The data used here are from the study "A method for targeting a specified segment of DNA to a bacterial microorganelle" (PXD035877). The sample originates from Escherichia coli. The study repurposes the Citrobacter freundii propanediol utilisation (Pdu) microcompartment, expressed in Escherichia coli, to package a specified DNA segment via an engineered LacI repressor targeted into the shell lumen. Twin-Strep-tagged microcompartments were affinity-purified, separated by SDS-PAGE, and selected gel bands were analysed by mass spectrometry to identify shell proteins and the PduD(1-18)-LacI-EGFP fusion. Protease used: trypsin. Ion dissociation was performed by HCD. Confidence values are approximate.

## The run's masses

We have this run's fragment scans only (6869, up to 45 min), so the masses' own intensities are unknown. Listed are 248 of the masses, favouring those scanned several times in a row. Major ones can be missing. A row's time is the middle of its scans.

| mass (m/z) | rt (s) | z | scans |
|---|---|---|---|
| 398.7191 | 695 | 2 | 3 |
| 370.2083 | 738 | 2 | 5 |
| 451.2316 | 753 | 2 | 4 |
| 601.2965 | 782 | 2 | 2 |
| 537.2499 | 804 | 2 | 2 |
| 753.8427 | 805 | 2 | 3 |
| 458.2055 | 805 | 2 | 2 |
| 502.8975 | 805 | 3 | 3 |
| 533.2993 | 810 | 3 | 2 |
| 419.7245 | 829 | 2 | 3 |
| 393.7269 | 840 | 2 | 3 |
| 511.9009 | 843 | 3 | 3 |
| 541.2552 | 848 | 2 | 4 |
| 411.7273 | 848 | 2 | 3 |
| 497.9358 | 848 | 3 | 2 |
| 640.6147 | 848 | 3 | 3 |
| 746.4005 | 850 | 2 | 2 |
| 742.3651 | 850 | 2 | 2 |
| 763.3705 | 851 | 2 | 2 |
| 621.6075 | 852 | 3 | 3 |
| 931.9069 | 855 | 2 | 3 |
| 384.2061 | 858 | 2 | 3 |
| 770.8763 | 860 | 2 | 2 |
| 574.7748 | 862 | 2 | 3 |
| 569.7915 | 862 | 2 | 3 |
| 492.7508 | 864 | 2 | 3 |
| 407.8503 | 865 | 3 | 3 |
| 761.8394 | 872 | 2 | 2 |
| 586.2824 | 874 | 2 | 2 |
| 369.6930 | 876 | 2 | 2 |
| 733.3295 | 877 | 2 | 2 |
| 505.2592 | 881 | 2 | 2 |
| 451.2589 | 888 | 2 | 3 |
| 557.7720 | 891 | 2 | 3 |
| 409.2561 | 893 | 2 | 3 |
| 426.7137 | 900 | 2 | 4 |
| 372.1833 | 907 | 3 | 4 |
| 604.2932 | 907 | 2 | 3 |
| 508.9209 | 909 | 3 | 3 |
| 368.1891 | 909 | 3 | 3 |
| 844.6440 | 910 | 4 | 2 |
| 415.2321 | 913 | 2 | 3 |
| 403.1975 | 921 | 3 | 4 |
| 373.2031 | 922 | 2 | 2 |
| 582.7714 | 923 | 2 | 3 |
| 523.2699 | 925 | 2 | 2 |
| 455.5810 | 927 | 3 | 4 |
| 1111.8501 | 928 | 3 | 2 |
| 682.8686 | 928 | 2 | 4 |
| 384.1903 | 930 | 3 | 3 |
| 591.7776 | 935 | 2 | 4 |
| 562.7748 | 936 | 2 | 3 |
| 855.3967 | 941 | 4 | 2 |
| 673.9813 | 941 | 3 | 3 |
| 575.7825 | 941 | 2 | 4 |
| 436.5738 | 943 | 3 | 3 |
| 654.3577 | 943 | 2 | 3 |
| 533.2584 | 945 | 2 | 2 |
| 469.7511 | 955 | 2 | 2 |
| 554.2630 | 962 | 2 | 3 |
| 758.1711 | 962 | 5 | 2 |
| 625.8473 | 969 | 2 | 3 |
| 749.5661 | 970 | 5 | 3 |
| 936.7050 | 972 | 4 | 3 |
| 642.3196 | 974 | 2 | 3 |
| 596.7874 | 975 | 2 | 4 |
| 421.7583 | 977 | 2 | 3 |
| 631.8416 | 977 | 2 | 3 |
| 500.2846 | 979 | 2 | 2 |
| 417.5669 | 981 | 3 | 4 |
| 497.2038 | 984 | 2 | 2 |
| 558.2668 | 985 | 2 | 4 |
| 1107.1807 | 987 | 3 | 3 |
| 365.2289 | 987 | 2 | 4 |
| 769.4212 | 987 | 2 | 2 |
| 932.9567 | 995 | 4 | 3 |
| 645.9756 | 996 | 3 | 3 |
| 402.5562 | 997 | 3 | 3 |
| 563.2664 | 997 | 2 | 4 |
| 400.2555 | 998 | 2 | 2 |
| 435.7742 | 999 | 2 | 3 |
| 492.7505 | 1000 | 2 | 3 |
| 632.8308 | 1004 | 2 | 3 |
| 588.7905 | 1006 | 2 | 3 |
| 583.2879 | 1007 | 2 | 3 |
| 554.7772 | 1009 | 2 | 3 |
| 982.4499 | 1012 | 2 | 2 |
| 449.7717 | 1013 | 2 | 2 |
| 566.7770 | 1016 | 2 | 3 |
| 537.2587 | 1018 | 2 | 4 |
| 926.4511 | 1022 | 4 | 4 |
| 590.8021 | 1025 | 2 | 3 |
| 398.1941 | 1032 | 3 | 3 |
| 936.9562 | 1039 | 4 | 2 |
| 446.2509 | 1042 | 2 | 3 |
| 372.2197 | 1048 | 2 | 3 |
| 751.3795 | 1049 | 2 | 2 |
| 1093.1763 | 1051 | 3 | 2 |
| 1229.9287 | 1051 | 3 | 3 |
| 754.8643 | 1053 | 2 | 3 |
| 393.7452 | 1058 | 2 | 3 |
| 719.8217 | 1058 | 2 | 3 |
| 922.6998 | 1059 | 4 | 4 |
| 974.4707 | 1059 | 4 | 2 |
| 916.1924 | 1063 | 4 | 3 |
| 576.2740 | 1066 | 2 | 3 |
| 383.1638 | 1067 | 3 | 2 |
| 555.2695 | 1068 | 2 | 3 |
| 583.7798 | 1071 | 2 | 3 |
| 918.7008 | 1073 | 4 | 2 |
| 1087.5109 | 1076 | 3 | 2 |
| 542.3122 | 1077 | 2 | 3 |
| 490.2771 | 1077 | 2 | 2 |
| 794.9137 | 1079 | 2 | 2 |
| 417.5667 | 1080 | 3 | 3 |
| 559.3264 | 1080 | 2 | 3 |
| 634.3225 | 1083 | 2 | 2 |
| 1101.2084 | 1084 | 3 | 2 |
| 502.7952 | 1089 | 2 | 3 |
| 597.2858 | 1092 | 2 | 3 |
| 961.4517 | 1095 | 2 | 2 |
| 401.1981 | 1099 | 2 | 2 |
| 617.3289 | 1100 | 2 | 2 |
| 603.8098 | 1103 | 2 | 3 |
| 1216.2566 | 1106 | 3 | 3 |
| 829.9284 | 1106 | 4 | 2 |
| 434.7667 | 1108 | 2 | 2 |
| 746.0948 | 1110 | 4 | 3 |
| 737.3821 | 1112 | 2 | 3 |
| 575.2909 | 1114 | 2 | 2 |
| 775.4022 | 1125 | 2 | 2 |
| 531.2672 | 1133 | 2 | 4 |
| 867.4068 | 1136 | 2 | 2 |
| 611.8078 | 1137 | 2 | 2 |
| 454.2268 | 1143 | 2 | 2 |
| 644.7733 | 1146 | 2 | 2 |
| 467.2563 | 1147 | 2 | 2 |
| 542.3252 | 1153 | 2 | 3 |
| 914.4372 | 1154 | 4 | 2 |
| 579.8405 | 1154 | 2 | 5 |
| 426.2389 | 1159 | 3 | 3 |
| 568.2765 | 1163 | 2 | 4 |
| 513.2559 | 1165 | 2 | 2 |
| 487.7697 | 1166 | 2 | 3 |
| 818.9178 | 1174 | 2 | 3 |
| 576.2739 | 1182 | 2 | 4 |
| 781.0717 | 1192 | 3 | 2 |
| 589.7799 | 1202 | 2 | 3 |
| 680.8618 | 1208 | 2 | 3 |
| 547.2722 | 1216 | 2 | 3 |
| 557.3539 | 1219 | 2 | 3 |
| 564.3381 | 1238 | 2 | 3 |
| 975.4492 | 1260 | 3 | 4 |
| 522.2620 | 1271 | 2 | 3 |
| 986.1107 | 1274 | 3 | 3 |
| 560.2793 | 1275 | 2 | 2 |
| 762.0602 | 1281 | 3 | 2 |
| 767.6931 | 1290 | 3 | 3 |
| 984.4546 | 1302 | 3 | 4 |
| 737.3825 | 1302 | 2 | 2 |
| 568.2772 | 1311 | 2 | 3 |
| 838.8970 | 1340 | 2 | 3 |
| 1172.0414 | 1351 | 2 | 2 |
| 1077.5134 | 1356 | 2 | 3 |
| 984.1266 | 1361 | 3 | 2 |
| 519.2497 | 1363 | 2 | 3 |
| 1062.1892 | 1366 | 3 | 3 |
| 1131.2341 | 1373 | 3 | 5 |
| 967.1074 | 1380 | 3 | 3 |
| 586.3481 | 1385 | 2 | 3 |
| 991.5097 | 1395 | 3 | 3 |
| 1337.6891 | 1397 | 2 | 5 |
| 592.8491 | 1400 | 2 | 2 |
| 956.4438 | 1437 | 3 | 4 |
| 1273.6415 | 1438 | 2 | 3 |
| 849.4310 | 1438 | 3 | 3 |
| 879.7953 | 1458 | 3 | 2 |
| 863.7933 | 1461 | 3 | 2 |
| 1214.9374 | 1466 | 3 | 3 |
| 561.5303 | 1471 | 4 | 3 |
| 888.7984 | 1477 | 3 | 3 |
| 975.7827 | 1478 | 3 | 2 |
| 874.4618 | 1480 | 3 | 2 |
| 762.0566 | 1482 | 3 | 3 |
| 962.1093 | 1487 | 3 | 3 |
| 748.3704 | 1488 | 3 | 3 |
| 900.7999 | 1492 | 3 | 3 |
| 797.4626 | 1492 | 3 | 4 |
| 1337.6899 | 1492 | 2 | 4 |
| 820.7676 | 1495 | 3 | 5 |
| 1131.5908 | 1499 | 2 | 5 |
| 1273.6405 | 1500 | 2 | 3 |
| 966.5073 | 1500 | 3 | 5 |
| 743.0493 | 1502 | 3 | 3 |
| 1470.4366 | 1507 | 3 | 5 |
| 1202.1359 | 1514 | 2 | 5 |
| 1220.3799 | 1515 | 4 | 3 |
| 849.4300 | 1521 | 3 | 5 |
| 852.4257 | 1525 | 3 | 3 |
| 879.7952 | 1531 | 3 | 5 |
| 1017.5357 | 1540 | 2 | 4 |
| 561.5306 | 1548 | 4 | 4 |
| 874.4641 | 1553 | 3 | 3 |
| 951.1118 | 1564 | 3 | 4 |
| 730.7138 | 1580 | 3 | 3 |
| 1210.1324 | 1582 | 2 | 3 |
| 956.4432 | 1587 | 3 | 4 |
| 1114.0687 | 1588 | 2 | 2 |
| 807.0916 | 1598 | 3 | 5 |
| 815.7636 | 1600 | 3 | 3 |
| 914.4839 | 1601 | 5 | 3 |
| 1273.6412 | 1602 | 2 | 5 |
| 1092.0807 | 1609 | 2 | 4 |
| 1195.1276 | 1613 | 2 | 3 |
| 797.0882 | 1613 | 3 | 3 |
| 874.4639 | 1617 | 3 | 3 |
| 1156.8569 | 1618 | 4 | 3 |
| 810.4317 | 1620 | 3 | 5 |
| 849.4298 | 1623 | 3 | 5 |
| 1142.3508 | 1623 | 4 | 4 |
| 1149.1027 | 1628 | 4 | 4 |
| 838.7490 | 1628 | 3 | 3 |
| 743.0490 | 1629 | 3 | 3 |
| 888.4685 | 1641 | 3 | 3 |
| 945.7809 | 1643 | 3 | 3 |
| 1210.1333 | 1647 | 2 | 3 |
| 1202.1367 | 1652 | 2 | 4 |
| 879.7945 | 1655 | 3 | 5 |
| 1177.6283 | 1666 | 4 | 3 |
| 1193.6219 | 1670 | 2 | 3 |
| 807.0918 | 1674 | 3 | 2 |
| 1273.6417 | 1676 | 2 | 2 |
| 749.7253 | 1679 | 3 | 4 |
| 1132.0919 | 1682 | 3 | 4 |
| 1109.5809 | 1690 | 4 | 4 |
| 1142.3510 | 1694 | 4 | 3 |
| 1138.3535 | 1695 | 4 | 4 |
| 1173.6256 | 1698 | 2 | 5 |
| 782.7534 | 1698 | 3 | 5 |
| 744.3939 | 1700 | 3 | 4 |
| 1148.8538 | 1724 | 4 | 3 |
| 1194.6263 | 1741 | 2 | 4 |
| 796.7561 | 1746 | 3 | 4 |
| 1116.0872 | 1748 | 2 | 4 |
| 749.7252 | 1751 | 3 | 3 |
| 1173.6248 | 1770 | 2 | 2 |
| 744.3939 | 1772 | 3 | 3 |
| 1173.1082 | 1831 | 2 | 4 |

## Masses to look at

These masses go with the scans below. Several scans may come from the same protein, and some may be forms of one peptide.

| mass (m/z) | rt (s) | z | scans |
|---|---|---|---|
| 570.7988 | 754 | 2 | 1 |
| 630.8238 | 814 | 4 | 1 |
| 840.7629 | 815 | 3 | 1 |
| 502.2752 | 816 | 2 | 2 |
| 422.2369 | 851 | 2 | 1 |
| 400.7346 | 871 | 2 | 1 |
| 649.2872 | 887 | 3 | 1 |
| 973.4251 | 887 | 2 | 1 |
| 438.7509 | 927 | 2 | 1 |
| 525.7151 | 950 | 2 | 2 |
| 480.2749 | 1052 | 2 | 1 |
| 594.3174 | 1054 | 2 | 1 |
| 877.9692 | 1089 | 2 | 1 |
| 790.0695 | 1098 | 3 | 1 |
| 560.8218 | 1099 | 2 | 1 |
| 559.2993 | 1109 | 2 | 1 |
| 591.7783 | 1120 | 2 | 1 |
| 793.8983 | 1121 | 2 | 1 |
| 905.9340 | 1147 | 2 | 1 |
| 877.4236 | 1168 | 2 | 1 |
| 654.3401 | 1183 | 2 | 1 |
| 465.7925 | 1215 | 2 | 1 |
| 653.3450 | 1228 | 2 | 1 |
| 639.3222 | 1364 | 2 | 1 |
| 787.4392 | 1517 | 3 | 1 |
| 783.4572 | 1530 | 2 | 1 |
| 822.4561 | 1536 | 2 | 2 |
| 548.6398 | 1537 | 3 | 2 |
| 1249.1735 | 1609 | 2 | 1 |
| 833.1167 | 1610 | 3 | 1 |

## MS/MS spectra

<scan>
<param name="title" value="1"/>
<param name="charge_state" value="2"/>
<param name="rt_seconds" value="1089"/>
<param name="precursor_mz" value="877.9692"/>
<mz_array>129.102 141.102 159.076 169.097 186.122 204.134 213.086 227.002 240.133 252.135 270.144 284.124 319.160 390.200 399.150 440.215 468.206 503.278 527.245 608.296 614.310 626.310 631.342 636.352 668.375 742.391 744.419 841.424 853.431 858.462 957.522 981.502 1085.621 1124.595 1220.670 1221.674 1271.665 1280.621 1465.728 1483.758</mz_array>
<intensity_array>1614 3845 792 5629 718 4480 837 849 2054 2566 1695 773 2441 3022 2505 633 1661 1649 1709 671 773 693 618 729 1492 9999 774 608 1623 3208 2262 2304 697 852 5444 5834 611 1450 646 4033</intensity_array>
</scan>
Fragment assignments: 129.102 [y(1)-H2O] | 159.076 [b(2)] | 186.122 [y(2)-H2O] | 204.134 [y(2)] | 213.086 [PD internal] | 284.124 [PDA internal] | 319.160 [y(3)] | 390.200 [y(4)] | 399.150 [PDAD internal] | 503.278 [y(5)] | 527.245 [PDADK internal] | 614.310 [y(6)-NH3] | 626.310 [PDADKV internal] | 631.342 [y(6)] | 636.352 [y(12)^2] | 742.391 [y(14)^2] | 744.419 [y(7)] | 841.424 [y(8)-NH3] | 858.462 [y(8)] | 957.522 [y(9)] | 1085.621 [y(10)] | 1124.595 [b(11)] | 1271.665 [y(12)] | 1465.728 [y(14)-H2O] | 1483.758 [y(14)]
Interpretation: TGIPDADKVNIQIADGK (very high)
Protein: Potassium binding protein Kbp (kbp, P0ADE6)

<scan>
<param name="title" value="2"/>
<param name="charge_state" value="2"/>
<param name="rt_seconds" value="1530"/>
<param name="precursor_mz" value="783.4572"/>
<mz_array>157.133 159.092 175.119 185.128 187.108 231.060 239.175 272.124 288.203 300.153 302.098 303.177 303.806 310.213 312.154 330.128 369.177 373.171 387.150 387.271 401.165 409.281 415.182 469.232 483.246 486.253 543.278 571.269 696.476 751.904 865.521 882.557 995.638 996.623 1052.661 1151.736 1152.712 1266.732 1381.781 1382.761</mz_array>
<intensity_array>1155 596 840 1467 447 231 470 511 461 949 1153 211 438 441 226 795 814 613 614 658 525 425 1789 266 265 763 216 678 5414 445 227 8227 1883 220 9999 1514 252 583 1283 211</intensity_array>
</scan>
Fragment assignments: 157.133 [a(2)] | 159.092 [Imm-W] | 175.119 [y(1)] | 185.128 [b(2)] | 231.060 [DD internal] | 272.124 [DVG internal] | 288.203 [y(2)] | 300.153 [b(3)] | 302.098 [ADD internal] | 310.213 [PLV internal] | 330.128 [DDV internal] | 387.150 [DDVG internal] | 387.271 [y(3)] | 401.165 [ADDV internal] | 409.281 [PLVV internal] | 415.182 [b(4)] | 543.278 [a(6)] | 571.269 [b(6)] | 696.476 [y(6)] | 865.521 [y(7)-NH3] | 882.557 [y(7)] | 995.638 [y(8)] | 1052.661 [y(9)] | 1151.736 [y(10)] | 1381.781 [y(12)]
Interpretation: LADDVGIWPLVVIR (very high)
Protein: Protein YrdA (yrdA, P0A9W9)

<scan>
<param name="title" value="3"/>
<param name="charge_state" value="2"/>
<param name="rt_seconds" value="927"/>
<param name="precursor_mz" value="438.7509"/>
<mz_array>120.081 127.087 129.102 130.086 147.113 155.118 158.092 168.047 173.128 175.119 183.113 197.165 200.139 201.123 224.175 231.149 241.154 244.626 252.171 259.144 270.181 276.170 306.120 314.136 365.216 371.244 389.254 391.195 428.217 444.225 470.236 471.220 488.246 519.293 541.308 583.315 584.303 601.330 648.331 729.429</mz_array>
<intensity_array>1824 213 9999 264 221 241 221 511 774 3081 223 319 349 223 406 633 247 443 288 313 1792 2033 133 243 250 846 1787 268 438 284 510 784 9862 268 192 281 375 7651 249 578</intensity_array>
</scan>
Fragment assignments: 120.081 [Imm-F] | 158.092 [y(1)-NH3] | 175.119 [y(1)] | 244.626 [y(4)^2] | 259.144 [b(2)-NH3] | 276.170 [b(2)] | 314.136 [PTD internal] | 365.216 [y(6)^2] | 371.244 [b(3)-H2O] | 389.254 [b(3)] | 391.195 [y(3)] | 470.236 [y(4)-H2O] | 471.220 [y(4)-NH3] | 488.246 [y(4)] | 583.315 [y(5)-H2O] | 584.303 [y(5)-NH3] | 601.330 [y(5)] | 729.429 [y(6)]
Interpretation: FKLPTDR (very high)
Protein: Universal stress protein F (uspF, P37903)

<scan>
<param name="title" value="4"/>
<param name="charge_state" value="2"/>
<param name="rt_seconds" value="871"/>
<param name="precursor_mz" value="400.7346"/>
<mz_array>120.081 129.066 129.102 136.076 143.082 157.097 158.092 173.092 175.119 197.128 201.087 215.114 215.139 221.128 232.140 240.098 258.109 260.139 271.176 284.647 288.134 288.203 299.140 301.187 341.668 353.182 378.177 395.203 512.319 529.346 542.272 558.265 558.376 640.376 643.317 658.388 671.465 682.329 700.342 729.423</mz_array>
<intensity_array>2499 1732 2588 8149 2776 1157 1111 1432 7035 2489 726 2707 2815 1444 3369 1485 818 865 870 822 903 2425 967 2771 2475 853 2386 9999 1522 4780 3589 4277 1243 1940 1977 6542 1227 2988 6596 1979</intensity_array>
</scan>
Fragment assignments: 143.082 [b(2)] | 158.092 [y(1)-NH3] | 175.119 [y(1)] | 271.176 [y(2)-NH3] | 288.203 [y(2)] | 512.319 [y(4)-NH3] | 529.346 [y(4)] | 640.376 [y(5)-H2O] | 658.388 [y(5)] | 729.423 [y(6)]
Interpretation: AAEQLIR (very high)
Protein: LPS-assembly lipoprotein LptE (lptE, Q8XBN9) (or a close relative)

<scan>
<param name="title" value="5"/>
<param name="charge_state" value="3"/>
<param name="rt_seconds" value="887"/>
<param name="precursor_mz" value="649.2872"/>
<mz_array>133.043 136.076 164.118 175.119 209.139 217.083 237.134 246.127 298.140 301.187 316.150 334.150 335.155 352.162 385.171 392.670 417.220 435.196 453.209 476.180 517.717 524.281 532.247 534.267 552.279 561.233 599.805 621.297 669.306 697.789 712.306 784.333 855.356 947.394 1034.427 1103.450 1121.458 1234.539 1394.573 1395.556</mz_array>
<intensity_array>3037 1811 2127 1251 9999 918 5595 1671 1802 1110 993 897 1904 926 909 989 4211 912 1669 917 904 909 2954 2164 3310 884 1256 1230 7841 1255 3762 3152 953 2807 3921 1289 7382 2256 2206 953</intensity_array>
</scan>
Fragment assignments: 133.043 [Imm-C(cam)] | 136.076 [Imm-Y] | 175.119 [y(1)] | 209.139 [a(2)] | 217.083 [DT internal] | 237.134 [b(2)] | 298.140 [VDT-H2O internal] | 316.150 [VDT internal] | 334.150 [b(3)-H2O] | 335.155 [y(5)^2] | 352.162 [b(3)] | 392.670 [y(6)^2] | 417.220 [y(3)] | 435.196 [b(4)-H2O] | 453.209 [b(4)] | 476.180 [DTVC(cam) internal] | 517.717 [y(8)^2] | 524.281 [a(5)] | 532.247 [y(4)] | 534.267 [b(5)-H2O] | 552.279 [b(5)] | 561.233 [y(9)^2] | 669.306 [y(5)] | 697.789 [y(11)^2] | 712.306 [b(6)] | 784.333 [y(6)] | 855.356 [y(14)^2] | 947.394 [y(7)] | 1034.427 [y(8)] | 1103.450 [y(9)-H2O] | 1121.458 [y(9)] | 1234.539 [y(10)] | 1394.573 [y(11)]
Interpretation: HVDTVC(cam)ISSYDHDNQR (very high)
Protein: Xanthine-guanine phosphoribosyltransferase (gpt, P0A9M6)

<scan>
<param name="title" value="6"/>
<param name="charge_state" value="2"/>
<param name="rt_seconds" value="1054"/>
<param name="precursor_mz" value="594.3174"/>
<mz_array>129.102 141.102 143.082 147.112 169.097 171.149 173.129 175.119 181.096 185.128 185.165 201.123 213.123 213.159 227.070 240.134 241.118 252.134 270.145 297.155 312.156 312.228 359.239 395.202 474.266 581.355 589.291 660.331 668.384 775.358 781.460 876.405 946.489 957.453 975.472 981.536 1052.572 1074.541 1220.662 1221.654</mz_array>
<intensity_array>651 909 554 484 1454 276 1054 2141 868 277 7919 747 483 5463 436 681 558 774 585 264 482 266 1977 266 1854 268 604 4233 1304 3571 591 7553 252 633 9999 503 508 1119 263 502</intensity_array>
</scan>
Fragment assignments: 173.129 [VT-CO internal] | 175.119 [y(1)] | 185.128 [AL internal] | 185.165 [a(2)] | 201.123 [VT internal] | 213.159 [b(2)] | 312.228 [b(3)] | 359.239 [y(3)] | 474.266 [y(4)] | 589.291 [y(5)] | 660.331 [y(6)] | 775.358 [y(7)] | 876.405 [y(8)] | 975.472 [y(9)] | 1074.541 [y(10)]
Interpretation: IVVTDADDALR (very high)
Protein: UPF0194 membrane protein YbhG (ybhG, Q8X7Y9)

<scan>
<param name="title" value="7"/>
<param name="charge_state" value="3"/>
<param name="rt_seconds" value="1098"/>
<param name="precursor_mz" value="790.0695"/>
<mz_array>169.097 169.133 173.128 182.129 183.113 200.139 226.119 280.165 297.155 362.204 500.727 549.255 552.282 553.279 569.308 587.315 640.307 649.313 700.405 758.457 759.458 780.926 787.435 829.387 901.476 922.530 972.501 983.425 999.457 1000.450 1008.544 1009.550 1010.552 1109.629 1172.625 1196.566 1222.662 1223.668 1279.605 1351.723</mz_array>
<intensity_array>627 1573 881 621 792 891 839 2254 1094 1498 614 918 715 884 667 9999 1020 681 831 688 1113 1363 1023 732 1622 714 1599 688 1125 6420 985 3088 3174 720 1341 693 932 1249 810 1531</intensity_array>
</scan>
Fragment assignments: 226.119 [PQ internal] | 297.155 [PQA internal] | 362.204 [y(4)] | 500.727 [b(9)^2] | 549.255 [b(10)^2] | 553.279 [b(5)] | 569.308 [y(6)-H2O] | 587.315 [y(6)] | 640.307 [b(12)-H2O^2] | 649.313 [b(12)^2] | 700.405 [y(7)] | 787.435 [y(8)] | 829.387 [b(7)] | 901.476 [y(9)] | 972.501 [y(10)] | 983.425 [b(9)-NH3] | 1000.450 [b(9)] | 1172.625 [y(12)] | 1196.566 [b(11)] | 1279.605 [b(12)-H2O] | 1351.723 [y(14)-NH3]
Interpretation: SQTVHFQ(deam)GNPVTVANSIPQAGSK (moderate) / SQ(deam)TVHFQGNPVTVANSIPQAGSK (very low)
Protein: Thiol peroxidase (tpx, P0A864)

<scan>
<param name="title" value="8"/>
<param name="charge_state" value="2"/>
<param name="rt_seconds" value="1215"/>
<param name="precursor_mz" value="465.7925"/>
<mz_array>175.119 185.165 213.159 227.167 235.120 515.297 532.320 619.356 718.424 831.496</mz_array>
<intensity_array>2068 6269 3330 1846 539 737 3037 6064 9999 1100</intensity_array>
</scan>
Fragment assignments: 175.119 [y(1)] | 185.165 [a(2)] | 213.159 [b(2)] | 515.297 [y(4)-NH3] | 532.320 [y(4)] | 619.356 [y(5)] | 718.424 [y(6)] | 831.496 [y(7)]
Interpretation: VLVSPFLR (very high)
Protein: Phosphohistidine phosphatase SixA (sixA, P76502)

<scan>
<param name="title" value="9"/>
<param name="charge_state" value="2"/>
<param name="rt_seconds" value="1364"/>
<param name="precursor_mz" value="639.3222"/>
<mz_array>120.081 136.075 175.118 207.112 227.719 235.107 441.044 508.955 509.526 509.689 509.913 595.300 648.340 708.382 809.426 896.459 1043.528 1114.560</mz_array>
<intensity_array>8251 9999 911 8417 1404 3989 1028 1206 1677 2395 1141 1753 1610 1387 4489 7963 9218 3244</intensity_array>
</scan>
Fragment assignments: 120.081 [Imm-F] | 136.075 [Imm-Y] | 175.118 [y(1)] | 207.112 [a(2)] | 235.107 [b(2)] | 595.300 [y(4)] | 708.382 [y(5)] | 809.426 [y(6)] | 896.459 [y(7)] | 1043.528 [y(8)] | 1114.560 [y(9)]
Interpretation: YAFSTLC(cam)LFR (very high)
Protein: Rhamnosyltransferase WbbL (wbbL, P36667)

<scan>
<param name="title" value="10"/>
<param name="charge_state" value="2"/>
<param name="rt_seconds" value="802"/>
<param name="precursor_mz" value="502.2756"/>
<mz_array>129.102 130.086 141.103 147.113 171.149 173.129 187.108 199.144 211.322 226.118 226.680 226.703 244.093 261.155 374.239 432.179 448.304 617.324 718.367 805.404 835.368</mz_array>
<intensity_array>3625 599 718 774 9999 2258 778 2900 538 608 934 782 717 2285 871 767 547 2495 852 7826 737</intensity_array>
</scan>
Fragment assignments: 129.102 [y(1)-H2O] | 130.086 [y(1)-NH3] | 147.113 [y(1)] | 171.149 [a(2)] | 187.108 [VS internal] | 199.144 [b(2)] | 244.093 [GGE internal] | 261.155 [y(2)] | 374.239 [y(3)] | 617.324 [y(6)] | 718.367 [y(7)] | 805.404 [y(8)]
Interpretation: VVSTGGELNK (very high)
Protein: Uncharacterized HTH-type transcriptional regulator YdjF (ydjF, P77721)

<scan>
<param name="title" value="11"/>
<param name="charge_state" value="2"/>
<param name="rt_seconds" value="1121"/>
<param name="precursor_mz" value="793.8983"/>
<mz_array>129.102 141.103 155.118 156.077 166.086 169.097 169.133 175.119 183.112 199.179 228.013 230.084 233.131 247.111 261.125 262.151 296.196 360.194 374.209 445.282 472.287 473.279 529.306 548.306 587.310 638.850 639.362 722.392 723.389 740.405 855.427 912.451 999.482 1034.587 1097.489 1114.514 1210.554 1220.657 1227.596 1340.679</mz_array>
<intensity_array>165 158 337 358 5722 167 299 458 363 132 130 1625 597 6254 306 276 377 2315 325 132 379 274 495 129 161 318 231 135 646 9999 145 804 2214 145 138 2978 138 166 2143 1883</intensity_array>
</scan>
Fragment assignments: 175.119 [y(1)] | 183.112 [b(2)-CH4SO] | 233.131 [M(ox)I-CO internal] | 247.111 [b(2)] | 261.125 [M(ox)I internal] | 262.151 [y(2)] | 296.196 [b(3)-CH4SO] | 360.194 [b(3)] | 374.209 [M(ox)IL internal] | 445.282 [a(4)] | 472.287 [y(4)] | 473.279 [b(4)] | 529.306 [y(5)] | 722.392 [y(7)-H2O] | 740.405 [y(7)] | 855.427 [y(8)] | 912.451 [y(9)] | 999.482 [y(10)] | 1097.489 [b(11)-H2O] | 1114.514 [y(11)] | 1227.596 [y(12)] | 1340.679 [y(13)]
Interpretation: VM(ox)ILDSGDPNGPLSR (very high)
Protein: LPS-assembly lipoprotein LptE (lptE, Q8XBN9)

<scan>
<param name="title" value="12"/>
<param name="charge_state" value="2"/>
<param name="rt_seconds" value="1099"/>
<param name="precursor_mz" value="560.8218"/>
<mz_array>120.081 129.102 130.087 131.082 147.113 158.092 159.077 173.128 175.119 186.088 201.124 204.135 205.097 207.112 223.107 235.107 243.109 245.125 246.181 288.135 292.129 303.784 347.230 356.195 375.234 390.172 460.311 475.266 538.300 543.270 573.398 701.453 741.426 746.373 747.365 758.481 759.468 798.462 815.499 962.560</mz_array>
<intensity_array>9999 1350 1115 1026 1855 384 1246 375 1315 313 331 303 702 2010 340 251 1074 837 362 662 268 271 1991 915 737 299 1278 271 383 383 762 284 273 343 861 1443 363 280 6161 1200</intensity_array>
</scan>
Fragment assignments: 120.081 [Imm-F] | 129.102 [y(1)-H2O] | 130.087 [y(1)-NH3] | 131.082 [a(2)] | 147.113 [y(1)] | 158.092 [GQ-CO internal] | 159.077 [b(2)] | 173.128 [TV-CO internal] | 186.088 [GQ internal] | 201.124 [TV internal] | 205.097 [FG internal] | 207.112 [SF-CO internal] | 235.107 [SF internal] | 243.109 [GGQ internal] | 246.181 [y(2)] | 288.135 [b(3)-H2O] | 292.129 [SFG internal] | 347.230 [y(3)] | 356.195 [GGQI internal] | 460.311 [y(4)] | 573.398 [y(5)] | 701.453 [y(6)] | 758.481 [y(7)] | 798.462 [y(8)-NH3] | 815.499 [y(8)] | 962.560 [y(9)]
Interpretation: ASFGGQIITVK (very high)
Protein: Regulator of ribonuclease activity A (rraA, P0A8R2)

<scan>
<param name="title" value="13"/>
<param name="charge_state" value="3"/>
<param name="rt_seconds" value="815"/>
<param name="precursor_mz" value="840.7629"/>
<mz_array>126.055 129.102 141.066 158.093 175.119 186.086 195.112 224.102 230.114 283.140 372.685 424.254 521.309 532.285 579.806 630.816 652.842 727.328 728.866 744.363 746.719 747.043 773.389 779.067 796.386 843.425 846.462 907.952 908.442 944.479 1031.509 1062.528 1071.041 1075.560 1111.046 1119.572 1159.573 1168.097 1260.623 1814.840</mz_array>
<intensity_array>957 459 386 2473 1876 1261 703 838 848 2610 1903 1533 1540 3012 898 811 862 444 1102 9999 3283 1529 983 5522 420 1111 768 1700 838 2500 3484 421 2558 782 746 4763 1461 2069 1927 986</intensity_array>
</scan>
Fragment assignments: 158.093 [a(2)] | 175.119 [y(1)] | 186.086 [b(2)] | 195.112 [PP internal] | 230.114 [TQ internal] | 283.140 [b(3)] | 372.685 [y(6)^2] | 424.254 [PPTK internal] | 521.309 [PPPTK internal] | 532.285 [y(4)] | 630.816 [y(11)^2] | 727.328 [y(6)-NH3] | 744.363 [y(6)] | 746.719 [y(20)^3] | 779.067 [y(21)^3] | 843.425 [y(7)] | 907.952 [y(16)^2] | 944.479 [y(8)] | 1031.509 [y(9)] | 1062.528 [y(19)-NH3^2] | 1071.041 [y(19)^2] | 1111.046 [y(20)-NH3^2] | 1119.572 [y(20)^2] | 1159.573 [y(10)] | 1168.097 [y(21)^2] | 1260.623 [y(11)]
Interpretation: NAPPPTKPVETQTQSTVPDKNDR (very high)
Protein: LPS-assembly lipoprotein LptM (lptM, P0ADN8)

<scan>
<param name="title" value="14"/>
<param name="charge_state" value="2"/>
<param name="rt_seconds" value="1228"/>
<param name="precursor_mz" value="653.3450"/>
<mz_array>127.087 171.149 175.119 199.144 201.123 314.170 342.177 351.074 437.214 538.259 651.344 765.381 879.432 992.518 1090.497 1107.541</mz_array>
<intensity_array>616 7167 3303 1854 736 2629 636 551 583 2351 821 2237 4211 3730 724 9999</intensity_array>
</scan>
Fragment assignments: 171.149 [a(2)] | 175.119 [y(1)] | 199.144 [b(2)] | 314.170 [b(3)] | 342.177 [LNN internal] | 437.214 [y(3)] | 538.259 [y(4)] | 651.344 [y(5)] | 765.381 [y(6)] | 879.432 [y(7)] | 992.518 [y(8)] | 1107.541 [y(9)]
Interpretation: VVDLNNLTFDR (very high)
Protein: Tellurite methyltransferase (tehB, P25397)

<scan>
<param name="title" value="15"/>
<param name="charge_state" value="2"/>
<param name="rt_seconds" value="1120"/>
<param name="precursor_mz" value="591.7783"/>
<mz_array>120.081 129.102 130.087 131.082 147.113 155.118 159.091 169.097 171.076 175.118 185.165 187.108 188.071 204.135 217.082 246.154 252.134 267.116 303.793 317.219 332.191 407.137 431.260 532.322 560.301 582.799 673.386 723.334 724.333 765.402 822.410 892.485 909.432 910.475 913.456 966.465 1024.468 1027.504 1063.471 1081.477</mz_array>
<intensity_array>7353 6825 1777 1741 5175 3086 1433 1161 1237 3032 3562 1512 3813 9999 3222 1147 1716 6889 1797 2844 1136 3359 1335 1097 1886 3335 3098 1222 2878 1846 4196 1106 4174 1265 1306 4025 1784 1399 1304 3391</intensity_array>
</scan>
Fragment assignments: no assignments
Interpretation: no peptide assigned

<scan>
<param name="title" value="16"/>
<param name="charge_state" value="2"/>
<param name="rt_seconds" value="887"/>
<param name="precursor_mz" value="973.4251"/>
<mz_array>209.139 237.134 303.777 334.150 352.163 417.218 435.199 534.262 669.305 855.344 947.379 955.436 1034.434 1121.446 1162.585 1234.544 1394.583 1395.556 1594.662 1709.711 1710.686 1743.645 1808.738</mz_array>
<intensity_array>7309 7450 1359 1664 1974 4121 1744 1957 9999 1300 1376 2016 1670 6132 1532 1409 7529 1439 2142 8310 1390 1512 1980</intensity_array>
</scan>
The same neutral mass as scan 5, at another charge and at about the same time. Shared peaks include that scan's b(3), y(3), y(5), y(7), y(8), y(9), y(10) and y(11).
Fragment assignments: 209.139 [a(2)] | 237.134 [b(2)] | 334.150 [b(3)-H2O] | 352.163 [b(3)] | 417.218 [y(3)] | 435.199 [b(4)-H2O] | 534.262 [b(5)-H2O] | 669.305 [y(5)] | 947.379 [y(7)] | 1034.434 [y(8)] | 1121.446 [y(9)] | 1234.544 [y(10)] | 1394.583 [y(11)] | 1594.662 [y(13)] | 1709.711 [y(14)]
Interpretation: HVDTVC(cam)ISSYDHDNQR (very high)
Protein: Xanthine-guanine phosphoribosyltransferase (gpt, P0A9M6)

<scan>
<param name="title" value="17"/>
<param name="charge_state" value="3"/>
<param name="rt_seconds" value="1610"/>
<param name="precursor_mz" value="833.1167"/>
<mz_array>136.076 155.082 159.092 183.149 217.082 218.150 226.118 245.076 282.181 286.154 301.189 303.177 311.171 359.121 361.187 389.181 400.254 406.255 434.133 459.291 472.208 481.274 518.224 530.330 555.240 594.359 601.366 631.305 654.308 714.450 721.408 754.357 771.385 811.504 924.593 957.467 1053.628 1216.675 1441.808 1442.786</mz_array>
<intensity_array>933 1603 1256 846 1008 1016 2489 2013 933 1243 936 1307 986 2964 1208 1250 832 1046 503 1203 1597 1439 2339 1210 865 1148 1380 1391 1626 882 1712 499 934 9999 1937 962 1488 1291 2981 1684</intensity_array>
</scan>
Fragment assignments: 136.076 [Imm-Y] | 155.082 [PG internal] | 159.092 [Imm-W] | 217.082 [a(2)] | 218.150 [y(2)] | 226.118 [PGA internal] | 245.076 [b(2)] | 282.181 [PLA internal] | 286.154 [VW internal] | 301.189 [y(7)^2] | 359.121 [b(3)] | 389.181 [PGAY internal] | 406.255 [y(9)^2] | 459.291 [y(5)] | 472.208 [b(4)] | 481.274 [PLAAGA internal] | 518.224 [PGAYE internal] | 530.330 [y(6)] | 555.240 [b(5)-H2O] | 601.366 [y(7)] | 631.305 [PGAYEL internal] | 654.308 [b(6)-H2O] | 714.450 [y(8)] | 721.408 [y(15)^2] | 754.357 [b(7)-NH3] | 771.385 [b(7)] | 811.504 [y(9)] | 924.593 [y(10)] | 957.467 [b(8)] | 1053.628 [y(11)] | 1441.808 [y(15)]
Interpretation: DENITVVWVPGAYELPLAAGALAK (very high)
Protein: 6,7-dimethyl-8-ribityllumazine synthase (ribH, P61717)

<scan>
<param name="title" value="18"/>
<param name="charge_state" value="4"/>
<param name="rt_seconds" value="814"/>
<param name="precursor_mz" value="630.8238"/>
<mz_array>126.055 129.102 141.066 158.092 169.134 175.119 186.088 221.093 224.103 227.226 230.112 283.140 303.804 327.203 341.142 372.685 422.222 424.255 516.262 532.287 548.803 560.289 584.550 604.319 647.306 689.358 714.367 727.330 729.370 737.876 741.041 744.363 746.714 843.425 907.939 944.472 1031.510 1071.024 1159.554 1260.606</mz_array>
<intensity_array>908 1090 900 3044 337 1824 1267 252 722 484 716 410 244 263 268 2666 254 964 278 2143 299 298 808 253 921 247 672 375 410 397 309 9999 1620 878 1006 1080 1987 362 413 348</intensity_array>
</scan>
The same neutral mass as scan 13, at another charge and at about the same time. Recurring here: scan 13's y(7), y(8), y(9), y(10), y(11), y(16)^2, y(19)^2 and y(20)^3.
Fragment assignments: 158.092 [a(2)] | 175.119 [y(1)] | 186.088 [b(2)] | 230.112 [TQ internal] | 283.140 [b(3)] | 327.203 [PTK internal] | 372.685 [y(6)^2] | 422.222 [y(7)^2] | 424.255 [PPTK internal] | 516.262 [y(9)^2] | 532.287 [y(4)] | 560.289 [b(6)-H2O] | 584.550 [y(21)^4] | 647.306 [y(5)] | 689.358 [b(7)-NH3] | 714.367 [y(19)^3] | 727.330 [y(6)-NH3] | 744.363 [y(6)] | 746.714 [y(20)^3] | 843.425 [y(7)] | 907.939 [y(16)^2] | 944.472 [y(8)] | 1031.510 [y(9)] | 1071.024 [y(19)^2] | 1159.554 [y(10)] | 1260.606 [y(11)]
Interpretation: NAPPPTKPVETQTQSTVPDKNDR (very high)
Protein: LPS-assembly lipoprotein LptM (lptM, P0ADN8)

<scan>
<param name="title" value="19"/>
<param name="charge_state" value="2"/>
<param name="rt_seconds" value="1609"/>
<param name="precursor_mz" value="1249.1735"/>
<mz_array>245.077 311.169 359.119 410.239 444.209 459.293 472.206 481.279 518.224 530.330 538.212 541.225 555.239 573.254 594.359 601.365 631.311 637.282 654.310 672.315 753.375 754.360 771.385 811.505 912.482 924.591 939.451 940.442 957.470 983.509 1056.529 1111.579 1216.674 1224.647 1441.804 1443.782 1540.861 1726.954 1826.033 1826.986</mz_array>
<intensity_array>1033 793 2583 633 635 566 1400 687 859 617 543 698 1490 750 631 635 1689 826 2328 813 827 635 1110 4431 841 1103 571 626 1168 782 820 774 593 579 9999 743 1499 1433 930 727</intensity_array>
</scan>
Same neutral mass as scan 17, in a different charge state and at about the same time. Shared peaks include scan 17's b(7), b(8), y(5), y(6), y(7), y(9), y(10) and y(15).
Fragment assignments: 245.077 [b(2)] | 359.119 [b(3)] | 410.239 [PLAAG internal] | 444.209 [a(4)] | 459.293 [y(5)] | 472.206 [b(4)] | 481.279 [PLAAGA internal] | 518.224 [PGAYE internal] | 530.330 [y(6)] | 555.239 [b(5)-H2O] | 573.254 [b(5)] | 601.365 [y(7)] | 631.311 [PGAYEL internal] | 654.310 [b(6)-H2O] | 672.315 [b(6)] | 753.375 [b(7)-H2O] | 754.360 [b(7)-NH3] | 771.385 [b(7)] | 811.505 [y(9)] | 924.591 [y(10)] | 939.451 [b(8)-H2O] | 940.442 [b(8)-NH3] | 957.470 [b(8)] | 1056.529 [b(9)] | 1216.674 [y(12)] | 1441.804 [y(15)] | 1540.861 [y(16)] | 1726.954 [y(17)] | 1826.033 [y(18)]
Interpretation: DENITVVWVPGAYELPLAAGALAK (very high)
Protein: 6,7-dimethyl-8-ribityllumazine synthase (ribH, P61717)

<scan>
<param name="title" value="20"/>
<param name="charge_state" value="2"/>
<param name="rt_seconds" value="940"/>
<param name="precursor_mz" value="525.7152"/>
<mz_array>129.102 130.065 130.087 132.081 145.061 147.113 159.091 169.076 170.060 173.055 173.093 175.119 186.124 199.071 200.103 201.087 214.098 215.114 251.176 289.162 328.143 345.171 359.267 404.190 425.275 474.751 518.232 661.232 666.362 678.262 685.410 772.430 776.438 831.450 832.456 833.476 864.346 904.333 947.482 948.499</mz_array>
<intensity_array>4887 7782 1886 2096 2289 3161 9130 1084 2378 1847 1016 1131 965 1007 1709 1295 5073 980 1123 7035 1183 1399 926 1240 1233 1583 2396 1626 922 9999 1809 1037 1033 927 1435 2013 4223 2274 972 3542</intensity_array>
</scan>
Fragment assignments: 159.091 [Imm-W] | 175.119 [y(1)] | 215.114 [y(2)-NH3] | 345.171 [a(2)] | 404.190 [y(3)] | 518.232 [y(4)] | 661.232 [y(5)-NH3] | 678.262 [y(5)] | 864.346 [y(6)]
Interpretation: WWC(cam)ND(cam)GR (low)
Protein: Lysozyme C (LYZ, P00698, Gallus gallus), a common contaminant, if the peptide is right

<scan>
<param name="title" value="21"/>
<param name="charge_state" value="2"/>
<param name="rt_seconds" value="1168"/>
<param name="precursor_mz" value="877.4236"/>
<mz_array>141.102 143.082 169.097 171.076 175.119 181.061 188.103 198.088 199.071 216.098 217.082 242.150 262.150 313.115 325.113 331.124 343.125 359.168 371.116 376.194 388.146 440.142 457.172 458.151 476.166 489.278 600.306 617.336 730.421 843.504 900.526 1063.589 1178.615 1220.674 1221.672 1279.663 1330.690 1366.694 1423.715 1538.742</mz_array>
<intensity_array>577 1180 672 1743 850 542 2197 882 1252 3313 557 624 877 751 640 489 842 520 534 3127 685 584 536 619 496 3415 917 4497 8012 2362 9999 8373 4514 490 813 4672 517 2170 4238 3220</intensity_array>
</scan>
Fragment assignments: 175.119 [y(1)] | 188.103 [a(2)] | 198.088 [b(2)-H2O] | 199.071 [b(2)-NH3] | 216.098 [b(2)] | 217.082 [TD internal] | 242.150 [LQ internal] | 262.150 [y(2)] | 313.115 [b(3)-H2O] | 331.124 [b(3)] | 359.168 [y(3)-NH3] | 371.116 [b(4)-NH3] | 376.194 [y(3)] | 388.146 [b(4)] | 457.172 [b(5)-H2O] | 458.151 [b(5)-NH3] | 489.278 [y(4)] | 600.306 [y(5)-NH3] | 617.336 [y(5)] | 730.421 [y(6)] | 843.504 [y(7)] | 900.526 [y(8)] | 1063.589 [y(9)] | 1178.615 [y(10)] | 1279.663 [y(11)] | 1366.694 [y(12)] | 1423.715 [y(13)] | 1538.742 [y(14)]
Interpretation: NTDGSTDYGILQINSR (very high)
Protein: Lysozyme C (LYZ, P00698, Gallus gallus), a common contaminant

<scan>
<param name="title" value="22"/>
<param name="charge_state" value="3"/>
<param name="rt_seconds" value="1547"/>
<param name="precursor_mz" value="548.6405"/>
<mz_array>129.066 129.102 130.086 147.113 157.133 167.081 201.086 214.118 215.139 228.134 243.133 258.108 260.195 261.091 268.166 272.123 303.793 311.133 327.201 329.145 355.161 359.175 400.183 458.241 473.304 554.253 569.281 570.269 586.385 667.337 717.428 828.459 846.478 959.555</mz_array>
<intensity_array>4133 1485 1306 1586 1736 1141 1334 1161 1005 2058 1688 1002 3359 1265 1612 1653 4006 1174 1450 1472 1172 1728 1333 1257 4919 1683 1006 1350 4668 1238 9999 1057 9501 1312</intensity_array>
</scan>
Fragment assignments: 129.066 [b(2)] | 129.102 [y(1)-H2O] | 130.086 [y(1)-NH3] | 147.113 [y(1)] | 201.086 [AE internal] | 214.118 [NV internal] | 215.139 [LT internal] | 228.134 [IN internal] | 243.133 [LE internal] | 258.108 [b(3)] | 260.195 [y(2)] | 261.091 [EM internal] | 272.123 [AEA internal] | 311.133 [b(4)-H2O] | 327.201 [INV internal] | 329.145 [b(4)] | 359.175 [MIN internal] | 400.183 [b(5)] | 458.241 [MINV internal] | 473.304 [y(4)] | 586.385 [y(5)] | 667.337 [b(8)-H2O] | 717.428 [y(6)] | 828.459 [y(7)-H2O] | 846.478 [y(7)] | 959.555 [y(8)]
Interpretation: GAEAALTALEMINVLK (very high)
Protein: 6,7-dimethyl-8-ribityllumazine synthase (ribH, P61717)

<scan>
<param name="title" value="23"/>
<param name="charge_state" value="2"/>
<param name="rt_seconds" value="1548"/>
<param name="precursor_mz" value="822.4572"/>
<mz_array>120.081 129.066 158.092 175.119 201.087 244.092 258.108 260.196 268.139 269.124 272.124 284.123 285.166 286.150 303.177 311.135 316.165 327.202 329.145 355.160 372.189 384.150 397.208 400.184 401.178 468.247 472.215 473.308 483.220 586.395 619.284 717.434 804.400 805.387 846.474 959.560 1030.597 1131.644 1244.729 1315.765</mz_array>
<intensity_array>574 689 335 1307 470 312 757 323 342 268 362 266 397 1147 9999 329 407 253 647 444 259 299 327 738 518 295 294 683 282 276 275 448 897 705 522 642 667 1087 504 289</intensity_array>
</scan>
The same neutral mass as scan 22, in a different charge state and at about the same time. Recurring here: that scan's b(4), b(5), y(2), y(4), y(5), y(6), y(7) and y(8).
Fragment assignments: 129.066 [b(2)] | 258.108 [b(3)] | 260.196 [y(2)] | 272.124 [AEA internal] | 311.135 [b(4)-H2O] | 327.202 [INV internal] | 329.145 [b(4)] | 372.189 [a(5)] | 400.184 [b(5)] | 473.308 [y(4)] | 586.395 [y(5)] | 717.434 [y(6)] | 846.474 [y(7)] | 959.560 [y(8)] | 1030.597 [y(9)] | 1131.644 [y(10)] | 1244.729 [y(11)] | 1315.765 [y(12)]
Interpretation: GAEAALTALEMINVLK (very high)
Protein: 6,7-dimethyl-8-ribityllumazine synthase (ribH, P61717)

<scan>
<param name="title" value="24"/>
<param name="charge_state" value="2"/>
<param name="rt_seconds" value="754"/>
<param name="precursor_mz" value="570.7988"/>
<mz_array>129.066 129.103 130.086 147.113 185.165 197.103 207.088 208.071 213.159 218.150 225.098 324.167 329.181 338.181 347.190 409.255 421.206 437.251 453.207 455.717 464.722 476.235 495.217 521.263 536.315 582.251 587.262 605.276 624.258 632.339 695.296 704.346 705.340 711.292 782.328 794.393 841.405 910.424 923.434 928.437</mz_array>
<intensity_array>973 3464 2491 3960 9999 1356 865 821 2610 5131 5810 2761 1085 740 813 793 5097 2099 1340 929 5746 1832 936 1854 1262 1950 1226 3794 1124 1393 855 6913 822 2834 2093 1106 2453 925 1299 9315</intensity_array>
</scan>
Fragment assignments: 129.103 [y(1)-H2O] | 130.086 [y(1)-NH3] | 147.113 [y(1)] | 185.165 [a(2)] | 197.103 [SH-CO internal] | 207.088 [SH-H2O internal] | 213.159 [b(2)] | 218.150 [y(2)] | 225.098 [SH internal] | 324.167 [SHV internal] | 329.181 [y(3)-H2O] | 338.181 [ISH internal] | 347.190 [y(3)] | 409.255 [a(4)] | 421.206 [y(7)^2] | 437.251 [b(4)] | 453.207 [SHVE internal] | 455.717 [y(8)-H2O^2] | 464.722 [y(8)^2] | 476.235 [y(4)] | 495.217 [HVEE internal] | 521.263 [y(9)^2] | 536.315 [b(5)] | 587.262 [y(5)-H2O] | 605.276 [y(5)] | 704.346 [y(6)] | 841.405 [y(7)] | 910.424 [y(8)-H2O] | 928.437 [y(8)]
Interpretation: VISHVEEEAK (very high)
Protein: Universal stress protein F (uspF, P37903)

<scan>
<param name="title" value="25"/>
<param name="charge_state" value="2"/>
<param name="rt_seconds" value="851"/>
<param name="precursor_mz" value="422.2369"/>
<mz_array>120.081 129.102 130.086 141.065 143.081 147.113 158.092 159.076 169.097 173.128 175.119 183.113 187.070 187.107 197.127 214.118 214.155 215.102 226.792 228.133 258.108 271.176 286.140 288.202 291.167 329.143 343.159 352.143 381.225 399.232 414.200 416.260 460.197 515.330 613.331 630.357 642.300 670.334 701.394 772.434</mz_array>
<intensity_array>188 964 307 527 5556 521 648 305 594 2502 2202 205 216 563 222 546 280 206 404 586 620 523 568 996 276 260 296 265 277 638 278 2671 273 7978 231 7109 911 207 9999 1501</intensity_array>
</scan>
Fragment assignments: 143.081 [b(2)] | 158.092 [y(1)-NH3] | 159.076 [AD-CO internal] | 175.119 [y(1)] | 187.070 [AD internal] | 187.107 [DV-CO internal] | 214.118 [b(3)] | 215.102 [DV internal] | 228.133 [VQ internal] | 258.108 [AAD internal] | 271.176 [y(2)-NH3] | 286.140 [ADV internal] | 288.202 [y(2)] | 329.143 [b(4)] | 343.159 [DVQ internal] | 399.232 [y(3)-NH3] | 414.200 [ADVQ internal] | 416.260 [y(3)] | 515.330 [y(4)] | 613.331 [y(5)-NH3] | 630.357 [y(5)] | 701.394 [y(6)] | 772.434 [y(7)]
Interpretation: AAADVQLR (very high)
Protein: Thiol:disulfide interchange protein DsbA (dsbA, P0AEG5)

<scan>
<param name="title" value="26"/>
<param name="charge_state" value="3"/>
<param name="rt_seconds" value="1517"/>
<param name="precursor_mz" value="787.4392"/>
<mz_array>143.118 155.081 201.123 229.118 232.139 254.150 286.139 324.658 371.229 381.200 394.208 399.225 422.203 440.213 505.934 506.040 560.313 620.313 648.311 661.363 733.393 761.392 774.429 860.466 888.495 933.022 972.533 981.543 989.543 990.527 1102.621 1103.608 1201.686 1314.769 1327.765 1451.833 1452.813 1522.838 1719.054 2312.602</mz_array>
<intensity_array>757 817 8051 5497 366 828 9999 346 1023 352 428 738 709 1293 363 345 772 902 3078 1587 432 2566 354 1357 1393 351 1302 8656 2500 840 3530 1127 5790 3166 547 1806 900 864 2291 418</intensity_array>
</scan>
Fragment assignments: 155.081 [PG internal] | 201.123 [a(2)] | 229.118 [b(2)] | 232.139 [y(2)] | 254.150 [PGV internal] | 286.139 [b(3)] | 371.229 [a(4)] | 399.225 [b(4)] | 440.213 [PGVAD internal] | 560.313 [y(5)] | 661.363 [y(6)] | 888.495 [y(8)] | 933.022 [y(18)^2] | 972.533 [y(19)-H2O^2] | 981.543 [y(19)^2] | 989.543 [y(9)] | 1102.621 [y(10)] | 1201.686 [y(11)] | 1314.769 [y(12)] | 1451.833 [y(13)]
Interpretation: DIGLPGVADAHIVLTNLTSQIGR (very high)
Protein: Uncharacterized lipoprotein YceB (yceB, P0AB26)

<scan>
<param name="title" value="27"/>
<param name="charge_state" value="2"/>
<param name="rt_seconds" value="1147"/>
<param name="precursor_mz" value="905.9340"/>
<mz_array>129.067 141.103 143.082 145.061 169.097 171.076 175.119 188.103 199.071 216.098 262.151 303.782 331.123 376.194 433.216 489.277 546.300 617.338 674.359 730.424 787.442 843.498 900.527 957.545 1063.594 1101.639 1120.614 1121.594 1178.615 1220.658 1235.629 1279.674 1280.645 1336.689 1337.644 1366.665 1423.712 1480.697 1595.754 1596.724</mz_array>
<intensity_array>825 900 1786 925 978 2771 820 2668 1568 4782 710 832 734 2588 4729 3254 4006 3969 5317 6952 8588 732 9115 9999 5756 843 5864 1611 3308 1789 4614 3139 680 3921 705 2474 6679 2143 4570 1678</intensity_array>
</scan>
Fragment assignments: 145.061 [GS internal] | 175.119 [y(1)] | 188.103 [a(2)] | 199.071 [b(2)-NH3] | 216.098 [b(2)] | 262.151 [y(2)] | 331.123 [b(3)] | 376.194 [y(3)] | 489.277 [y(4)] | 617.338 [y(5)] | 730.424 [y(6)] | 843.498 [y(7)] | 900.527 [y(8)] | 1063.594 [y(9)] | 1235.629 [y(10)] | 1336.689 [y(11)] | 1423.712 [y(12)] | 1595.754 [y(14)]
Interpretation: NTDGSTD(cam)YGILQINSR (low) / NTD(cam)GSTDYGILQINSR (very low)
Protein: Lysozyme C (LYZ, P00698, Gallus gallus), a common contaminant, if the peptide is right

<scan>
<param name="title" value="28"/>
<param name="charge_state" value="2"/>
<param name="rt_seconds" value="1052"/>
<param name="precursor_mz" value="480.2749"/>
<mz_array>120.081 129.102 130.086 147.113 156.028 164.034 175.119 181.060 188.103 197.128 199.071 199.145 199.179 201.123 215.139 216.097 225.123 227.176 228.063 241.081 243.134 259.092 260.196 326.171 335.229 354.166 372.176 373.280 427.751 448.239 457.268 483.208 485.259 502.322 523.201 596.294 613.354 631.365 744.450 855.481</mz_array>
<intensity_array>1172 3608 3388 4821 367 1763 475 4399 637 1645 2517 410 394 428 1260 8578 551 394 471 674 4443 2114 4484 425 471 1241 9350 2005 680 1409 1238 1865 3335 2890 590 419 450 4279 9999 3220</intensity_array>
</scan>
Fragment assignments: 129.102 [y(1)-H2O] | 130.086 [y(1)-NH3] | 147.113 [y(1)] | 188.103 [a(2)] | 199.071 [b(2)-NH3] | 199.179 [II-CO internal] | 215.139 [LE-CO internal] | 216.097 [b(2)] | 225.123 [LE-H2O internal] | 227.176 [II internal] | 241.081 [EE-H2O internal] | 243.134 [LE internal] | 259.092 [EE internal] | 260.196 [y(2)] | 354.166 [LEE-H2O internal] | 372.176 [LEE internal] | 373.280 [y(3)] | 427.751 [y(7)-H2O^2] | 485.259 [LEEI internal] | 502.322 [y(4)] | 613.354 [y(5)-H2O] | 631.365 [y(5)] | 744.450 [y(6)] | 855.481 [y(7)-NH3]
Interpretation: SQLEEIIK (very high)
Protein: Universal stress protein F (uspF, P37903)

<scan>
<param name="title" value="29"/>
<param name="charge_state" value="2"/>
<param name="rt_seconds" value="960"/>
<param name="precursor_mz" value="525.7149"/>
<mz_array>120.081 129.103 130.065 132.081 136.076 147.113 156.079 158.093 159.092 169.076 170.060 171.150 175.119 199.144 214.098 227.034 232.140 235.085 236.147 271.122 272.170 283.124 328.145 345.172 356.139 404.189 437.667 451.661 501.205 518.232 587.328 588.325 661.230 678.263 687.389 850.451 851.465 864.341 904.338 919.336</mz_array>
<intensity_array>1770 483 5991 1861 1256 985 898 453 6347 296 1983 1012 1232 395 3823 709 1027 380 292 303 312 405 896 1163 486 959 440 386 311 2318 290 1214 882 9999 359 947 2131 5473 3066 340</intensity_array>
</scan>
Fragment assignments: 158.093 [y(1)-NH3] | 159.092 [Imm-W] | 175.119 [y(1)] | 232.140 [y(2)] | 345.172 [a(2)] | 404.189 [y(3)] | 501.205 [y(4)-NH3] | 518.232 [y(4)] | 661.230 [y(5)-NH3] | 678.263 [y(5)] | 864.341 [y(6)]
Interpretation: WWC(cam)ND(cam)GR (high)
Protein: Lysozyme C (LYZ, P00698, Gallus gallus), a common contaminant

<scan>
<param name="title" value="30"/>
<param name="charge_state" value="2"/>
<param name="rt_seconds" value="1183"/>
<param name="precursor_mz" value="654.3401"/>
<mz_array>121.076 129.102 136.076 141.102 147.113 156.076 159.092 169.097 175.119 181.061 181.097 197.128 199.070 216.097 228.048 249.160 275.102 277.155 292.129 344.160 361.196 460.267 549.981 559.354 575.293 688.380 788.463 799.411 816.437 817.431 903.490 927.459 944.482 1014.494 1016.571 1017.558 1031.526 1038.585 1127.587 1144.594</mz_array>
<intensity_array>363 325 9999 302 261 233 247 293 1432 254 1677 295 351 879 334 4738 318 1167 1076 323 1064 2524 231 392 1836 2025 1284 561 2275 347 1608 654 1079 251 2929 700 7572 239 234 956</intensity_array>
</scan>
Fragment assignments: 136.076 [Imm-Y] | 159.092 [Imm-W] | 175.119 [y(1)] | 216.097 [SQ internal] | 249.160 [a(2)] | 277.155 [b(2)] | 361.196 [y(2)] | 460.267 [y(3)] | 575.293 [y(4)] | 688.380 [y(5)] | 799.411 [y(6)-NH3] | 816.437 [y(6)] | 927.459 [y(7)-NH3] | 1014.494 [y(8)-NH3] | 1031.526 [y(8)] | 1127.587 [y(9)-NH3]
Interpretation: YLSQQIDVWR (very high)
Protein: HTH-type transcriptional regulator YjdC (yjdC, P0ACU7)

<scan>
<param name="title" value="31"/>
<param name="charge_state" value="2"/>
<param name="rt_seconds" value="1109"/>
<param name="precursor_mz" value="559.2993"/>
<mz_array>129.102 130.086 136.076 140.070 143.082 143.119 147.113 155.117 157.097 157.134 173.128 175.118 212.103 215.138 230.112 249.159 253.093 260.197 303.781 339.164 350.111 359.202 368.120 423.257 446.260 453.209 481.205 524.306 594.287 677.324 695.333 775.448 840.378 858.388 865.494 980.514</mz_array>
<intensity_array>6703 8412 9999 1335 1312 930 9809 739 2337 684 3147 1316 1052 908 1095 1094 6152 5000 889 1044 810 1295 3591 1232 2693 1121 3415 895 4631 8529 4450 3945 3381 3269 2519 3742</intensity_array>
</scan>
Fragment assignments: 129.102 [y(1)-H2O] | 130.086 [y(1)-NH3] | 136.076 [Imm-Y] | 147.113 [y(1)] | 215.138 [LT internal] | 253.093 [b(2)] | 260.197 [y(2)] | 339.164 [b(6)-H2O^2] | 350.111 [b(3)-H2O] | 368.120 [b(3)] | 423.257 [y(3)] | 453.209 [a(4)] | 481.205 [b(4)] | 524.306 [y(4)] | 594.287 [b(5)] | 677.324 [b(6)-H2O] | 695.333 [b(6)] | 840.378 [b(7)-H2O] | 858.388 [b(7)] | 865.494 [y(7)] | 980.514 [y(8)]
Interpretation: HDDLLTYIK (very high)
Protein: Rhamnosyltransferase WbbL (wbbL, P36667)

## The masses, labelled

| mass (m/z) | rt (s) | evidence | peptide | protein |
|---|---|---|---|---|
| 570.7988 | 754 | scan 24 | VISHVEEEAK | uspF |
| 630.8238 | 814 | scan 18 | NAPPPTKPVETQTQSTVPDKNDR | lptM |
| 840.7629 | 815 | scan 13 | NAPPPTKPVETQTQSTVPDKNDR | lptM |
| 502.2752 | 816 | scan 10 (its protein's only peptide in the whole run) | VVSTGGELNK | ydjF (rests on one peptide) |
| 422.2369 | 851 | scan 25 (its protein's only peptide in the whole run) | AAADVQLR | dsbA (rests on one peptide) |
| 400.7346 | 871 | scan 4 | AAEQLIR | lptE (or a close relative) |
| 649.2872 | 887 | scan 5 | HVDTVC(cam)ISSYDHDNQR | gpt |
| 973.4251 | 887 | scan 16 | HVDTVC(cam)ISSYDHDNQR | gpt |
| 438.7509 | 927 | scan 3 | FKLPTDR | uspF |
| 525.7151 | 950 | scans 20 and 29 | WWC(cam)ND(cam)GR | LYZ of Gallus gallus, a contaminant |
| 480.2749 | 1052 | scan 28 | SQLEEIIK | uspF |
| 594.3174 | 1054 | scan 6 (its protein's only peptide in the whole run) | IVVTDADDALR | ybhG (rests on one peptide) |
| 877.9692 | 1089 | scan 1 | TGIPDADKVNIQIADGK | kbp |
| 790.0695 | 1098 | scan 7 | SQTVHFQ(deam)GNPVTVANSIPQAGSK (site uncertain) | tpx |
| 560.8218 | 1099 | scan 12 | ASFGGQIITVK | rraA |
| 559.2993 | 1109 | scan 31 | HDDLLTYIK | wbbL |
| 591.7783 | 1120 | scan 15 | unknown | - |
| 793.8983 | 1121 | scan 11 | VM(ox)ILDSGDPNGPLSR | lptE |
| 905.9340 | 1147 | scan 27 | NTDGSTD(cam)YGILQINSR (only a guess) | LYZ of Gallus gallus, a contaminant, if the peptide is right |
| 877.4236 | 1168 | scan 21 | NTDGSTDYGILQINSR | LYZ of Gallus gallus, a contaminant |
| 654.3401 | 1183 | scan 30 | YLSQQIDVWR | yjdC |
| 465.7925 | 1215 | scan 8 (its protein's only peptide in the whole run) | VLVSPFLR | sixA (rests on one peptide) |
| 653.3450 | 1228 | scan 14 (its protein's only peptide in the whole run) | VVDLNNLTFDR | tehB (rests on one peptide) |
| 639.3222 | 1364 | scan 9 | YAFSTLC(cam)LFR | wbbL |
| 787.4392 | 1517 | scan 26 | DIGLPGVADAHIVLTNLTSQIGR | yceB |
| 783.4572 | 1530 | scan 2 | LADDVGIWPLVVIR | yrdA |
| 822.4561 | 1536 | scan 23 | GAEAALTALEMINVLK | ribH |
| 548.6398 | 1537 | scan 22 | GAEAALTALEMINVLK | ribH |
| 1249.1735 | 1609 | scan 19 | DENITVVWVPGAYELPLAAGALAK | ribH |
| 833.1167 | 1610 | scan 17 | DENITVVWVPGAYELPLAAGALAK | ribH |

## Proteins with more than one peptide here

- Scans 3, 24 and 28: 3 peptides of Universal stress protein F (uspF, P37903). These scans cover residues 20-29, 70-77 and 79-85 of its 144 residues.
- Scans 4 and 11: 2 peptides of LPS-assembly lipoprotein LptE (lptE, Q8XBN9). These scans cover residues 35-49 and 151-157 of its 193 residues. 1 of the peptides could also come from a close relative.
- Scans 9 and 31: 2 peptides of Rhamnosyltransferase WbbL (wbbL, P36667). These scans cover residues 96-104 and 111-120 of its 264 residues.
- Scans 17, 19, 22 and 23: 2 peptides of 6,7-dimethyl-8-ribityllumazine synthase (ribH, P61717). These scans cover residues 46-69 and 137-152 of its 156 residues.
- Scans 21 and 29: 2 peptides of Lysozyme C (LYZ, P00698, Gallus gallus), a common contaminant. These scans cover residues 64-86 of its 147 residues. Scans 20 and 27 may belong here too.